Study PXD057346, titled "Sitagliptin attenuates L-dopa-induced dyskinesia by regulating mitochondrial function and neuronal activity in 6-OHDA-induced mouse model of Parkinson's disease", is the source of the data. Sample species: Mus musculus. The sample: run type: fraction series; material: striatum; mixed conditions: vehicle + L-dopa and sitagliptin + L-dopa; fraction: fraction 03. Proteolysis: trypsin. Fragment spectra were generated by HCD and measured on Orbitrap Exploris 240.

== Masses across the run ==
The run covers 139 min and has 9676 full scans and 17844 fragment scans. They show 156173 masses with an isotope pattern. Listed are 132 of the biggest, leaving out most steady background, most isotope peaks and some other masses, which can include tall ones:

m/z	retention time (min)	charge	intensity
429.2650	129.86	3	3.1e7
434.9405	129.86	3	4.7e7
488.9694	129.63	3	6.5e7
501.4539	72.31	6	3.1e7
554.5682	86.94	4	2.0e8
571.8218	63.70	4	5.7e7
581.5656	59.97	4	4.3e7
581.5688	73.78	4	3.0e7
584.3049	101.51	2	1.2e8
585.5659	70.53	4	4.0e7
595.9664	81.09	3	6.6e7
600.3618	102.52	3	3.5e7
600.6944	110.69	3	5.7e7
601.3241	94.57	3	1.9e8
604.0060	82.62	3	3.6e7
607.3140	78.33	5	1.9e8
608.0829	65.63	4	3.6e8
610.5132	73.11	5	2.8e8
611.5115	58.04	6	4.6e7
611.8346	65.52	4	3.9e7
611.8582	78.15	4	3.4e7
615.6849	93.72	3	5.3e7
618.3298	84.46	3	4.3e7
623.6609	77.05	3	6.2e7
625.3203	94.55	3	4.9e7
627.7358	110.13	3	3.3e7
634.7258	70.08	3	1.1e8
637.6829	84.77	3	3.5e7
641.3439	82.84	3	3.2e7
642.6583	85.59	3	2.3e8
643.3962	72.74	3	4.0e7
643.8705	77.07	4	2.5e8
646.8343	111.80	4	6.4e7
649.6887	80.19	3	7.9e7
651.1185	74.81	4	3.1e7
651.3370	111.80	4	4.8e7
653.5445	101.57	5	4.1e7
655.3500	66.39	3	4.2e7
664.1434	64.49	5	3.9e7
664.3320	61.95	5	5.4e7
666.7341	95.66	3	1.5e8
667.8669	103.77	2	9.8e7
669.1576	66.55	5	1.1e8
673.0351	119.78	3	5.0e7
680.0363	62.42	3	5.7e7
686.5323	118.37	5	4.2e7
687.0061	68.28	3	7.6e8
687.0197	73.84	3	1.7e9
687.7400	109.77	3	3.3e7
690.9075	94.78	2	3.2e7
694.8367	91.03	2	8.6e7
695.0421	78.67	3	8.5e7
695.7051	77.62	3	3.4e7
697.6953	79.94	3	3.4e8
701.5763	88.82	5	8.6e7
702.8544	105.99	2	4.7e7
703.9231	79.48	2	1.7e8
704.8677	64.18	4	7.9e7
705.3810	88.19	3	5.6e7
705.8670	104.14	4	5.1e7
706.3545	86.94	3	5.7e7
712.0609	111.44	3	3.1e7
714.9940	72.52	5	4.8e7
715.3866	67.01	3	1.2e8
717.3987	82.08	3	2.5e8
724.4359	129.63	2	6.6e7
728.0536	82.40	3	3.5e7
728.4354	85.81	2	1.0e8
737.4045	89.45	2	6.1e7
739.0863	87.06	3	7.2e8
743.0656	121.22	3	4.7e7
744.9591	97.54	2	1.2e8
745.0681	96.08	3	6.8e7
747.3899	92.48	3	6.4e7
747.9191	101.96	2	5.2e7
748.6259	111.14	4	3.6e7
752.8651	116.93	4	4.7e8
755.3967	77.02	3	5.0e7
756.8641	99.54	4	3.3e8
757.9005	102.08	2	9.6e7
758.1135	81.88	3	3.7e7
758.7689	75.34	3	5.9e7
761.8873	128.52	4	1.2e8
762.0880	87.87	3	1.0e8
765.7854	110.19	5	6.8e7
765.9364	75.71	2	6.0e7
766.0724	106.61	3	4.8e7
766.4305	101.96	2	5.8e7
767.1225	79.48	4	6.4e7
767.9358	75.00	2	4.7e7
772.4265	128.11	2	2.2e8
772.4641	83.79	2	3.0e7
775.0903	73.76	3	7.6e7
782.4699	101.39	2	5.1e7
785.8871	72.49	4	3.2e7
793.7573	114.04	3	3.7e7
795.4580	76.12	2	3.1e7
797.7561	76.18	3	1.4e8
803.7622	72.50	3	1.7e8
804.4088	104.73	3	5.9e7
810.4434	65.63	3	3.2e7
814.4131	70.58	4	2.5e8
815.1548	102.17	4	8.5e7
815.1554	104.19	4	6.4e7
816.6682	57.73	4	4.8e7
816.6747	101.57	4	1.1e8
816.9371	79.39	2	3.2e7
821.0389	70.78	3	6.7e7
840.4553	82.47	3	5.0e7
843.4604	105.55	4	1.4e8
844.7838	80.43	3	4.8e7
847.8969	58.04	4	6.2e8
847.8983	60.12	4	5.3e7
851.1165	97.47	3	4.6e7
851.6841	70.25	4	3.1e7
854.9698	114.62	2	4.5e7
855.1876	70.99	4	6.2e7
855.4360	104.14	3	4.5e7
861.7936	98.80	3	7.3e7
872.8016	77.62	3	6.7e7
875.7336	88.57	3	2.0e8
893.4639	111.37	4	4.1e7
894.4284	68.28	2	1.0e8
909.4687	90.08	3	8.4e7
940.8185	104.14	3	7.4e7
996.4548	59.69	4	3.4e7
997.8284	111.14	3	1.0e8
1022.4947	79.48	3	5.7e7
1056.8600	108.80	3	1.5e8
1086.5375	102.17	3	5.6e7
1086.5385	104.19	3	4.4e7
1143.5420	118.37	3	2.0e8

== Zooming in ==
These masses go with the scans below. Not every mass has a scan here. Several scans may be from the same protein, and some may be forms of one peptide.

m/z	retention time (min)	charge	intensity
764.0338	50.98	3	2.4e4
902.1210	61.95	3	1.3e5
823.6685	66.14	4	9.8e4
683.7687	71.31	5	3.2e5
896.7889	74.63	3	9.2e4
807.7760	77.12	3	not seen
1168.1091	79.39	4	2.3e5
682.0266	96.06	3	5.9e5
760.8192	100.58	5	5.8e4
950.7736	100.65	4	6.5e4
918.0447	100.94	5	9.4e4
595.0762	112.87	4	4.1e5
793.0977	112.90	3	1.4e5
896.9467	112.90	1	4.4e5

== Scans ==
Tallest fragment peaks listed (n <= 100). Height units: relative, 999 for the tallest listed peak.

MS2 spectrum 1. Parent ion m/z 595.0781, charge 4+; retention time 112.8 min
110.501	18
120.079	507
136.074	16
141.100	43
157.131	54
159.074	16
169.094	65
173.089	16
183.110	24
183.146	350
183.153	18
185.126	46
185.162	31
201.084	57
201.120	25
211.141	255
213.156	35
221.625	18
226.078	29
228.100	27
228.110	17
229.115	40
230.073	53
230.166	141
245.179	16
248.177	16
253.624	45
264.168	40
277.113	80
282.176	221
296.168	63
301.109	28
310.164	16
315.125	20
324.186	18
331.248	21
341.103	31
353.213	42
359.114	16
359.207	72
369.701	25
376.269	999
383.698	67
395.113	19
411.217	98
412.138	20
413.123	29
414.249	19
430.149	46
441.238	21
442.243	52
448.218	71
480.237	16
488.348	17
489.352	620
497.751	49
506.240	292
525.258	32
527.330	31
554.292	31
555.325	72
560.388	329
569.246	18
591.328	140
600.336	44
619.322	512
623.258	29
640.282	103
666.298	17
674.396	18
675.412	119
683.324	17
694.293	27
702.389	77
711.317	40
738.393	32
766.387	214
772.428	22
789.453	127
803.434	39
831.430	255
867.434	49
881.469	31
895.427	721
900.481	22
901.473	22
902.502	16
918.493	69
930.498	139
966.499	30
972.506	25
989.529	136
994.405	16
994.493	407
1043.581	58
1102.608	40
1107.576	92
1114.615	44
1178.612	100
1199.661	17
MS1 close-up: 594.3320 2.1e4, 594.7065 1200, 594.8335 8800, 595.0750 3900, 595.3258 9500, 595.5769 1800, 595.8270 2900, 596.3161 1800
ID: (+229.16)-EM(+15.99)IFEVLAPLAENDAIK(+229.16)
Confidence: high
Identified fragments:
120.079 immonium F
141.100 internal AP-CO
157.131 internal LA-CO
169.094 internal AP
173.089 internal AE-CO
183.146 internal PL-CO
185.126 internal LA
185.162 internal VL-CO
201.084 internal AE
201.120 internal EV-CO
211.141 internal PL
213.156 internal VL
229.115 internal EV
230.073 internal ND
230.166 intact tag
245.179 y(2)++
277.113 internal FE
282.176 internal LAP
301.109 internal NDA
315.125 internal AEN
341.103 internal END-H2O
353.213 internal APLA
359.114 internal END
359.207 b(1)+
376.269 y(1)+
411.217 internal PLAE
430.149 internal AEND
442.243 b(2)-CH4SO+
489.352 y(2)+
506.240 b(2)+
525.258 internal PLAEN
555.325 b(3)-CH4SO+
560.388 y(3)+
591.328 a(3)+
600.336 y(9)++
619.322 b(3)+
640.282 internal PLAEND
675.412 y(4)+
702.389 b(4)-CH4SO+
738.393 a(4)+
766.387 b(4)+
772.428 y(5)-NH3+
789.453 y(5)+
831.430 b(5)-CH4SO+
867.434 a(5)+
895.427 b(5)+
900.481 y(6)-H2O+
901.473 y(6)-NH3+
918.493 y(6)+
930.498 b(6)-CH4SO+
966.499 a(6)+
972.506 y(7)-NH3+
989.529 y(7)+
994.493 b(6)+
1043.581 b(7)-CH4SO+
1102.608 y(8)+
1107.576 b(7)+
1114.615 b(8)-CH4SO+
1178.612 b(8)+
1199.661 y(9)+

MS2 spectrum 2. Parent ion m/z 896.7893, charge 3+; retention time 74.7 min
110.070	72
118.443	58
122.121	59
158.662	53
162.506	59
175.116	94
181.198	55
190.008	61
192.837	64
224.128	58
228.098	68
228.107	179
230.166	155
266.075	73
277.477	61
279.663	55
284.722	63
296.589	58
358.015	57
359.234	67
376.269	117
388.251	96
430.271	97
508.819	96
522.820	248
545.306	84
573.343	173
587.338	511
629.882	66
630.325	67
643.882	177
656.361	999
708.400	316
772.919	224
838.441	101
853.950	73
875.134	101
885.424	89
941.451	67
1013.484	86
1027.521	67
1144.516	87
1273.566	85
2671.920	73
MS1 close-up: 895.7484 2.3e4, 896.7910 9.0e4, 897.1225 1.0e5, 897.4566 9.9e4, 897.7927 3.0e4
ID: (+229.16)-DK(+229.16)TLQELEEMQNDPEAIAR
Confidence: very high
Identified fragments:
175.116 y(1)+
230.166 intact tag
359.234 y(3)+
430.271 y(4)+
522.820 b(5)++
587.338 b(6)++
643.882 b(7)++
656.361 y(6)+
708.400 b(8)++
772.919 b(9)++
838.441 b(10)++
885.424 y(8)+
1013.484 y(9)+
1144.516 y(10)+
1273.566 y(11)+

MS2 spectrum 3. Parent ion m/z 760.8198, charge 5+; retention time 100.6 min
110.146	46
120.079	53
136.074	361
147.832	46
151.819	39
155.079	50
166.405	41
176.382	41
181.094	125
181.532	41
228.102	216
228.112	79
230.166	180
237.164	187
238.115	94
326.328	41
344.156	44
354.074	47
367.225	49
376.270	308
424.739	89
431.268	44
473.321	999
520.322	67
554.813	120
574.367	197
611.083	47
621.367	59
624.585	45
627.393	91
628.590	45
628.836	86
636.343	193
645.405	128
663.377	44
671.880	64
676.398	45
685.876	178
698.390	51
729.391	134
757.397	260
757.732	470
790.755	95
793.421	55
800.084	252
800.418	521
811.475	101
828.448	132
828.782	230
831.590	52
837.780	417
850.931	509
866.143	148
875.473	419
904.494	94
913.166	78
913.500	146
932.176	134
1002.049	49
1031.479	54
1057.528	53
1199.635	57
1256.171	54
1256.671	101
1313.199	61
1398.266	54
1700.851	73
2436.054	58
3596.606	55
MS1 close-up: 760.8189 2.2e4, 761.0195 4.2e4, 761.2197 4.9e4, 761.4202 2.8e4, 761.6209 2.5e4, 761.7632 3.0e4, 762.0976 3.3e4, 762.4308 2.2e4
ID: (+229.16)-AYLRDFIYVSQDPK(+229.16)DQLLLGPTYATPK(+229.16)
Confidence: very high
Identified fragments:
120.079 immonium F
136.074 immonium Y
155.079 internal GP
230.166 intact tag
237.164 y(2)++
367.225 b(4)++
376.270 y(1)+
424.739 b(5)++
473.321 y(2)+
554.813 b(7)++
574.367 y(3)+
627.393 y(4)-H2O+
636.343 b(8)++
645.405 y(4)+
685.876 b(9)++
698.390 internal QDPK(+229.16)
729.391 b(10)++
757.397 b(15)+++
757.732 b(15)+++ isotope
793.421 b(11)++
800.084 b(16)+++
800.418 b(16)+++ isotope
811.475 internal PK(+229.16)DQL
837.780 b(17)+++
850.931 b(12)++
875.473 b(18)+++
913.166 b(19)+++
913.500 b(19)+++ isotope
932.176 b(20)+++
1199.635 b(16)++
1256.171 b(17)++
1256.671 b(17)++ isotope
1700.851 b(12)+

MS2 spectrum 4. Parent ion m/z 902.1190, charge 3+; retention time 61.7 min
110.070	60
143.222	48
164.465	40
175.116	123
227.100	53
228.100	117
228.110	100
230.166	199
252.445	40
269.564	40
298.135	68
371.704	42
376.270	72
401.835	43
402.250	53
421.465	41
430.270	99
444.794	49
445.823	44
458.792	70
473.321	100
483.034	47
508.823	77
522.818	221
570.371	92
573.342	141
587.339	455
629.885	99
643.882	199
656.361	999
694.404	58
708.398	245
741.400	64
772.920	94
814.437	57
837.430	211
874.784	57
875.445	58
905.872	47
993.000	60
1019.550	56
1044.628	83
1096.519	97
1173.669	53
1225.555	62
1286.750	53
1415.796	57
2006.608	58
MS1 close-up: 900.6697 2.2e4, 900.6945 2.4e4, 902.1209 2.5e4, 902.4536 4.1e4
Relative to scan 2, this peptide measures about 15.99 Da heavier. The peaks in common include that scan's b(5)++, b(6)++, b(7)++, b(8)++, b(9)++, y(1)+, y(4)+ and y(6)+.
ID: (+229.16)-DK(+229.16)TLQELEEM(+15.99)QNDPEAIAR
Confidence: very high
Identified fragments:
175.116 y(1)+
227.100 internal PE
230.166 intact tag
298.135 internal PEA
402.250 b(3)++
430.270 y(4)+
458.792 b(4)++
522.818 b(5)++
587.339 b(6)++
643.882 b(7)++
656.361 y(6)+
708.398 b(8)++
772.920 b(9)++
837.430 b(10)-H2O++
1044.628 b(5)+
1096.519 y(10)-CH4SO+
1173.669 b(6)+
1225.555 y(11)-CH4SO+
1286.750 b(7)+
1415.796 b(8)+

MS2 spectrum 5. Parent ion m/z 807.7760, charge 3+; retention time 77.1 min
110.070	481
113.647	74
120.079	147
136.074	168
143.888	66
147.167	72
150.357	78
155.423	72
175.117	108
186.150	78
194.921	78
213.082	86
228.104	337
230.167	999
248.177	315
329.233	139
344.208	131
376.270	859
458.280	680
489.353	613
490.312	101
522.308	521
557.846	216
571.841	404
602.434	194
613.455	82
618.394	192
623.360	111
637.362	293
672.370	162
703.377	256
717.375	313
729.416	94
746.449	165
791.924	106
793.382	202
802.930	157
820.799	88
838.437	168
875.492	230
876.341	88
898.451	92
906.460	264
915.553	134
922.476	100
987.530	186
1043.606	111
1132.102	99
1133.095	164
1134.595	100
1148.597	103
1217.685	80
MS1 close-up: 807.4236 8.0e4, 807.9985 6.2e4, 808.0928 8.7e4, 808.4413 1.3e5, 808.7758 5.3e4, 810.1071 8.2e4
ID: (+229.16)-NVK(+229.16)DQVMC(+57.02)IEQEIK(+229.16)
Confidence: very high
Identified fragments:
230.167 intact tag
344.208 b(1)+
376.270 y(1)+
458.280 b(4)++
489.353 y(2)+
522.308 b(5)++
571.841 b(6)++
618.394 y(3)+
637.362 b(7)++
717.375 b(8)++
729.416 y(4)-NH3+
746.449 y(4)+
838.437 b(10)++
875.492 y(5)+
915.553 b(4)+
1043.606 b(5)+
1148.597 y(7)+

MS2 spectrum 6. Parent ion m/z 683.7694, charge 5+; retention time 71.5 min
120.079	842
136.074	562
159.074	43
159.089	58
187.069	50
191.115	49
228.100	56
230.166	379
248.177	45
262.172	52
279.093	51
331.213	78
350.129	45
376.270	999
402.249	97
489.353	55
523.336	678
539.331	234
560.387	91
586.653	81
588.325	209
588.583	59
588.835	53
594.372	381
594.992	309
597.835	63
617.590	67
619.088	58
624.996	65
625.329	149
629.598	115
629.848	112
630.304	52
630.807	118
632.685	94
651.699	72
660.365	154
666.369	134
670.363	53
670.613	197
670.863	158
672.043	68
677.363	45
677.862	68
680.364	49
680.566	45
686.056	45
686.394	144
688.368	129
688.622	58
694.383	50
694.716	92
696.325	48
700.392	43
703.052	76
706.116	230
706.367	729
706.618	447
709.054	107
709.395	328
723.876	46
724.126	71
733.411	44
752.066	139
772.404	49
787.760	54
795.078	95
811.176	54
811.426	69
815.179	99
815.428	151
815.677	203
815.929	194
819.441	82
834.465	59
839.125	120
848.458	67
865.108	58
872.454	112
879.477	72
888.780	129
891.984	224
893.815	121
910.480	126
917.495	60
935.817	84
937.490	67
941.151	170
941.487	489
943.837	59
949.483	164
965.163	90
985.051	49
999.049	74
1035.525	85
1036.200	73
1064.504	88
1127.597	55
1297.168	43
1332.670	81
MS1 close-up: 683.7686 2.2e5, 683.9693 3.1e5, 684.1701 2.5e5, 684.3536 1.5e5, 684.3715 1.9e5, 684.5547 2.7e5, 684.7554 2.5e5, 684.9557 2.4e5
ID: (+229.16)-TAWVFDDK(+229.16)YK(+229.16)RPGYGAYDAFK(+229.16)
Confidence: very high
Identified fragments:
120.079 immonium F
136.074 immonium Y
159.089 immonium W
230.166 intact tag
262.172 y(2)++
331.213 b(1)+
350.129 internal AYD
376.270 y(1)+
402.249 b(2)+
523.336 y(2)+
588.325 b(3)+
594.372 y(3)+
680.364 precursor-NH3^5
680.566 precursor-NH3^5 isotope
709.395 y(4)+
834.465 b(5)+
848.458 b(16)+++
872.454 y(5)+
941.151 b(18)+++
941.487 b(18)+++ isotope
949.483 b(6)+
1064.504 b(7)+

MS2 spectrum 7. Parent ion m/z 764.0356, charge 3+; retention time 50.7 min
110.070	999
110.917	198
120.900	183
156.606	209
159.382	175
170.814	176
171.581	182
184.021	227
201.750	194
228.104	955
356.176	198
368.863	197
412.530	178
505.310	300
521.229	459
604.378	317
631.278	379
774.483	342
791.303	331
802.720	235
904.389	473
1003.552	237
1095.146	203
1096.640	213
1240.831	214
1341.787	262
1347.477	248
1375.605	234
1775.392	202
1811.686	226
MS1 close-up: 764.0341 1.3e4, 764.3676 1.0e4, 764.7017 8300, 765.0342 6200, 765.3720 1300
ID: (+229.16)-NDGN(+0.98)C(+57.02)IHM(+15.99)VDNGIVEK(+229.16)
Confidence: low
Could also be: (+229.16)-N(+0.98)DGNC(+57.02)IHM(+15.99)VDNGIVEK(+229.16) (very low)
The doubt is over which residue is modified.
Identified fragments under the best match:
110.070 immonium H
505.310 y(2)+
521.229 b(7)++
604.378 y(3)+
631.278 b(4)+
774.483 y(5)+
791.303 b(5)+
904.389 b(6)+
1003.552 y(7)+

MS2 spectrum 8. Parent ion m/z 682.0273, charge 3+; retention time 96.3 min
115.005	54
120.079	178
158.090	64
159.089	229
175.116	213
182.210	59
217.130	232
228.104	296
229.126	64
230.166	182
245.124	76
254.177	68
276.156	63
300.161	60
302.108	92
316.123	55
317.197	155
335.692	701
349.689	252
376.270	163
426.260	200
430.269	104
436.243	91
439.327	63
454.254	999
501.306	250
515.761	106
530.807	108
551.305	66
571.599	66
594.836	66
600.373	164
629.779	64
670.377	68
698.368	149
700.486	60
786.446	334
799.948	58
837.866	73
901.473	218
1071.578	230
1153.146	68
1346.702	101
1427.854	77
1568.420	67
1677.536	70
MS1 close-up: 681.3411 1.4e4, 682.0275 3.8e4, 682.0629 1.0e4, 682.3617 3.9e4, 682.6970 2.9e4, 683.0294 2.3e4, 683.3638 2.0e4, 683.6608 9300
ID: (+229.16)-SHPFFQGLDWVALAAR
Confidence: very high
Identified fragments:
120.079 immonium F
158.090 y(1)-NH3+
159.089 immonium W
175.116 y(1)+
217.130 internal PF-CO
229.126 y(2)-NH3+
230.166 intact tag
245.124 internal PF
276.156 b(3)++
300.161 y(3)-NH3+
302.108 internal DW
317.197 b(1)+
349.689 b(4)++
426.260 a(2)+
430.269 y(4)+
436.243 b(2)-H2O+
454.254 b(2)+
501.306 y(5)+
515.761 b(7)++
551.305 b(3)+
600.373 y(6)+
670.377 a(4)+
698.368 b(4)+
786.446 y(7)+
901.473 y(8)+
1071.578 y(10)+
1346.702 y(12)+

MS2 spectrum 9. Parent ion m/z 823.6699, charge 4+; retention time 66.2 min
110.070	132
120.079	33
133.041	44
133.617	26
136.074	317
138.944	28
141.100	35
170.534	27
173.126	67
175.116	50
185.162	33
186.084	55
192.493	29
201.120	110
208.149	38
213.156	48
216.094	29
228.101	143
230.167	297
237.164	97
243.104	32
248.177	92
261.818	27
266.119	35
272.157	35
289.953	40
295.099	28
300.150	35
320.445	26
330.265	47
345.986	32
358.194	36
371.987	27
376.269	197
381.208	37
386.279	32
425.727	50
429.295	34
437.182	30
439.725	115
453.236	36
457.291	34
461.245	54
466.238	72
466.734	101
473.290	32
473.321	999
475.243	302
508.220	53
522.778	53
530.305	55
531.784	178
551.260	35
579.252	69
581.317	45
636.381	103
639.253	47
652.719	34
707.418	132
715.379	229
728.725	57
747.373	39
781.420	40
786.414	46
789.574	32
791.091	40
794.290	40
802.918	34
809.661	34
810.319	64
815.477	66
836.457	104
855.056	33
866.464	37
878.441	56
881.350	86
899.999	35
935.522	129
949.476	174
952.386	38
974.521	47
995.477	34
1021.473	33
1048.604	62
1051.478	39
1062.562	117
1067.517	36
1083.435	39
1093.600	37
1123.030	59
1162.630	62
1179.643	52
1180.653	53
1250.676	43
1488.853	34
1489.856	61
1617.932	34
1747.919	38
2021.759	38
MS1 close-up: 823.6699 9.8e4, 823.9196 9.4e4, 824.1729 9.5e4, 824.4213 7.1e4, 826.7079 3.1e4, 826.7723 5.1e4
ID: K(+229.16)DGGQYALVAAC(+57.02)AAGGQGHAMIVEAYPK(+229.16)
Confidence: moderate
Could also be: (+229.16)-KDGGQYALVAAC(+57.02)AAGGQGHAMIVEAYPK(+229.16) (very low)
The doubt is over which residue is modified.
Identified fragments under the best match:
110.070 immonium H
133.041 immonium C(cam)
136.074 immonium Y
185.162 internal LV-CO
186.084 internal GQ
213.156 internal LV
230.167 intact tag
237.164 y(2)++
243.104 internal GGQ
266.119 internal GHA
300.150 internal VEA
330.265 a(1)+
358.194 b(5)++
376.269 y(1)+
439.725 b(6)++
466.238 b(7)-H2O++
466.734 b(7)-NH3++
473.321 y(2)+
475.243 b(7)++
522.778 b(8)-H2O++
530.305 b(3)+
531.784 b(8)++
581.317 b(9)++
636.381 y(3)+
707.418 y(4)+
715.379 b(5)+
836.457 y(5)+
878.441 b(6)+
935.522 y(6)+
949.476 b(7)+
1048.604 y(7)+
1062.562 b(8)+
1179.643 y(8)+
1180.653 y(8)+ isotope
1250.676 y(9)+

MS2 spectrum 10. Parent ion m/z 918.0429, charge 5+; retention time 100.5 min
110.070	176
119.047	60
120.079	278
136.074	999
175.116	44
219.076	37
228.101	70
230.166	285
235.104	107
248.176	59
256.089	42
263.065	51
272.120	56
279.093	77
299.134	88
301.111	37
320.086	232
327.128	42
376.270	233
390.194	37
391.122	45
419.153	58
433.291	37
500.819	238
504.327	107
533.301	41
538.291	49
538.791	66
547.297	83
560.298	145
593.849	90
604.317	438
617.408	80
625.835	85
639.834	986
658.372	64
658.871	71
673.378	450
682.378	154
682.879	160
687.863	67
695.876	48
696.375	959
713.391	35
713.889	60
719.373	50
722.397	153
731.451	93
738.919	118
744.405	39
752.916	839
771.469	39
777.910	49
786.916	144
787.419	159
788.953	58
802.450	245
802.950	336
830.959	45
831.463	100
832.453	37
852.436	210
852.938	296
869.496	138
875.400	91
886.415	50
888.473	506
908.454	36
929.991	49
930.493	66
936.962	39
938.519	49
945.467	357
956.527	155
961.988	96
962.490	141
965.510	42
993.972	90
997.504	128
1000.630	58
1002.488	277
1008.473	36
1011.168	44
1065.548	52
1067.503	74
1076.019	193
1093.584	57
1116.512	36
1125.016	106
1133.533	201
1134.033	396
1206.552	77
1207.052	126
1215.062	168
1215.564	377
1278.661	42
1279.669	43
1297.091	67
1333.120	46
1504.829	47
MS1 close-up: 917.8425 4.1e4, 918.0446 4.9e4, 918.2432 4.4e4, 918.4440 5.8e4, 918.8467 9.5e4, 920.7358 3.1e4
ID: (+229.16)-C(+57.02)GLLPVSHNALLVGDM(+15.99)AYYDFNGEMEQEADRINLQK(+229.16) picked at isotope +1
Confidence: high
Identified fragments:
110.070 immonium H
120.079 immonium F
136.074 immonium Y
219.076 internal M(+15.99)A
230.166 intact tag
235.104 internal AY
263.065 internal DM(+15.99)
272.120 internal VGD
279.093 internal YD
299.134 internal YY-CO
301.111 internal NGE
320.086 internal GDM(+15.99)
327.128 internal YY
376.270 y(1)+
390.194 b(1)+
391.122 internal GDM(+15.99)A
419.153 internal VGDM(+15.99)
500.819 y(6)++
504.327 y(2)+
538.291 b(8)-H2O++
538.791 b(8)-H2O++ isotope
547.297 b(8)++
560.298 b(3)+
593.849 y(8)++
604.317 b(9)++
617.408 y(3)+
639.834 b(10)++
658.372 y(9)++
658.871 y(9)++ isotope
673.378 b(4)+
687.863 b(11)-NH3++
696.375 b(11)++
713.391 y(10)-H2O++
713.889 y(10)-NH3++
722.397 y(10)++
731.451 y(4)+
744.405 b(12)-NH3++
752.916 b(12)++
777.910 y(11)-H2O++
786.916 y(11)++
787.419 y(11)++ isotope
802.450 b(13)++
802.950 b(13)++ isotope
830.959 b(14)++
831.463 b(14)++ isotope
852.436 y(12)++
852.938 y(12)++ isotope
869.496 b(6)+
888.473 b(15)++
936.962 y(14)-NH3++
938.519 b(7)-H2O+
945.467 y(14)++
956.527 b(7)+
961.988 b(16)++
962.490 b(16)++ isotope
993.972 y(15)-NH3++
997.504 b(17)++
1000.630 y(6)+
1002.488 y(15)++
1067.503 y(16)-NH3++
1076.019 y(16)++
1093.584 b(8)+
1125.016 y(17)-NH3++
1133.533 y(17)++
1134.033 y(17)++ isotope
1206.552 y(18)-NH3++
1207.052 y(18)-NH3++ isotope
1215.062 y(18)++
1215.564 y(18)++ isotope
1278.661 b(10)+
1279.669 b(10)+ isotope
1504.829 b(12)+

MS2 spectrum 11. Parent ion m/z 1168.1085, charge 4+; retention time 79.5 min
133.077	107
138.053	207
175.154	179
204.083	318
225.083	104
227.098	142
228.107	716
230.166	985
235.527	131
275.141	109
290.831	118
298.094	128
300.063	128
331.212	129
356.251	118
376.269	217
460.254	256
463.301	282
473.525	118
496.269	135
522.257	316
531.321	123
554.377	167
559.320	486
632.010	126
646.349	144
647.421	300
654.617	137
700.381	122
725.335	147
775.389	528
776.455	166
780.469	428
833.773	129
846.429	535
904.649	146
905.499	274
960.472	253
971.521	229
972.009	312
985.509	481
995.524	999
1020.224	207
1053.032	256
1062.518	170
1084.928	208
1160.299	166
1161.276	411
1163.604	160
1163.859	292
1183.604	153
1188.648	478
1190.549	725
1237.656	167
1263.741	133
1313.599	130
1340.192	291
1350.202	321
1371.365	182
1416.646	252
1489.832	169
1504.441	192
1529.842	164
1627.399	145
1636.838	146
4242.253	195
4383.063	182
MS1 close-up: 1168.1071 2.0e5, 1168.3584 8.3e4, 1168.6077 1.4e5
ID: (+229.16)-TEVSEANTEPEPVK(+229.16)PEGLVVN(+0.98)GK(+229.16)EEEPSVEEALSK(+229.16) picked at isotope +1
Confidence: high
Identified fragments:
230.166 intact tag
331.212 b(1)+
376.269 y(1)+
460.254 b(2)+
463.301 y(2)+
496.269 internal PEGLV
531.321 a(3)+
554.377 internal PVK(+229.16)
559.320 b(3)+
646.349 b(4)+
647.421 y(4)+
775.389 b(5)+
776.455 y(5)+
780.469 internal PEPVK(+229.16)
846.429 b(6)+
905.499 y(6)+
960.472 b(7)+
985.509 b(14)++
995.524 y(14)++
1053.032 y(15)++
1084.928 y(24)+++
1160.299 y(26)+++
1163.604 precursor-NH3++++
1163.859 precursor-NH3++++ isotope
1183.604 b(18)++
1188.648 y(9)+
1190.549 b(9)+
1340.192 b(21)++
1350.202 y(21)++
1416.646 b(11)+

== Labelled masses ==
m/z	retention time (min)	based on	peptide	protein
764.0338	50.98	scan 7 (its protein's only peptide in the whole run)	(+229.16)-NDGN(+0.98)C(+57.02)IHM(+15.99)VDNGIVEK(+229.16) (site uncertain)	Rap1gds1 (rests on one peptide)
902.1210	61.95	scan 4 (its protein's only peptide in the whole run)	(+229.16)-DK(+229.16)TLQELEEM(+15.99)QNDPEAIAR	Vps37c (rests on one peptide)
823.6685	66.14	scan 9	K(+229.16)DGGQYALVAAC(+57.02)AAGGQGHAMIVEAYPK(+229.16) (site uncertain)	Hadhb
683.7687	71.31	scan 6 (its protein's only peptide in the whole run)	(+229.16)-TAWVFDDK(+229.16)YK(+229.16)RPGYGAYDAFK(+229.16)	Eif2s1 (rests on one peptide)
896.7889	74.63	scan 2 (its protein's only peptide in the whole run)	(+229.16)-DK(+229.16)TLQELEEMQNDPEAIAR	Vps37c (rests on one peptide)
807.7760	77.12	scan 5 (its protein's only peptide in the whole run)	(+229.16)-NVK(+229.16)DQVMC(+57.02)IEQEIK(+229.16)	Stat1 (rests on one peptide)
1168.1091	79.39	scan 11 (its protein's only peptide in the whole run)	(+229.16)-TEVSEANTEPEPVK(+229.16)PEGLVVN(+0.98)GK(+229.16)EEEPSVEEALSK(+229.16) picked at isotope +1	Add2 (rests on one peptide)
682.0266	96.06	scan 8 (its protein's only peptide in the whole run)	(+229.16)-SHPFFQGLDWVALAAR	Rps6ka4 (rests on one peptide)
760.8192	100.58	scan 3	(+229.16)-AYLRDFIYVSQDPK(+229.16)DQLLLGPTYATPK(+229.16)	Hadhb
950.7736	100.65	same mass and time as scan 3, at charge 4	(+229.16)-AYLRDFIYVSQDPK(+229.16)DQLLLGPTYATPK(+229.16)	Hadhb
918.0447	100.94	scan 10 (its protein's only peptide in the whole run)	(+229.16)-C(+57.02)GLLPVSHNALLVGDM(+15.99)AYYDFNGEMEQEADRINLQK(+229.16) picked at isotope +1	Add2 (rests on one peptide)
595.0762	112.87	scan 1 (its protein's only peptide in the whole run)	(+229.16)-EM(+15.99)IFEVLAPLAENDAIK(+229.16)	Rap1gds1 (rests on one peptide)
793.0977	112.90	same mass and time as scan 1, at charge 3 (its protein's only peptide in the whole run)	(+229.16)-EM(+15.99)IFEVLAPLAENDAIK(+229.16)	Rap1gds1 (rests on one peptide)
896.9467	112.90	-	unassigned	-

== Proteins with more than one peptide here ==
- Scans 1 and 7: 2 peptides of Rap1 GTPase-GDP dissociation stimulator 1 (Rap1gds1, E9Q912). These scans cover residues 242-258 and 346-361 of its 607 residues.
- Scans 3 and 9: 2 peptides of Trifunctional enzyme subunit beta, mitochondrial (Hadhb, Q99JY0). These scans cover residues 336-362 and 448-475 of its 475 residues.
- Scans 10 and 11: 2 peptides of Beta-adducin (Add2, Q9QYB8). These scans cover residues 241-276 and 629-663 of its 725 residues.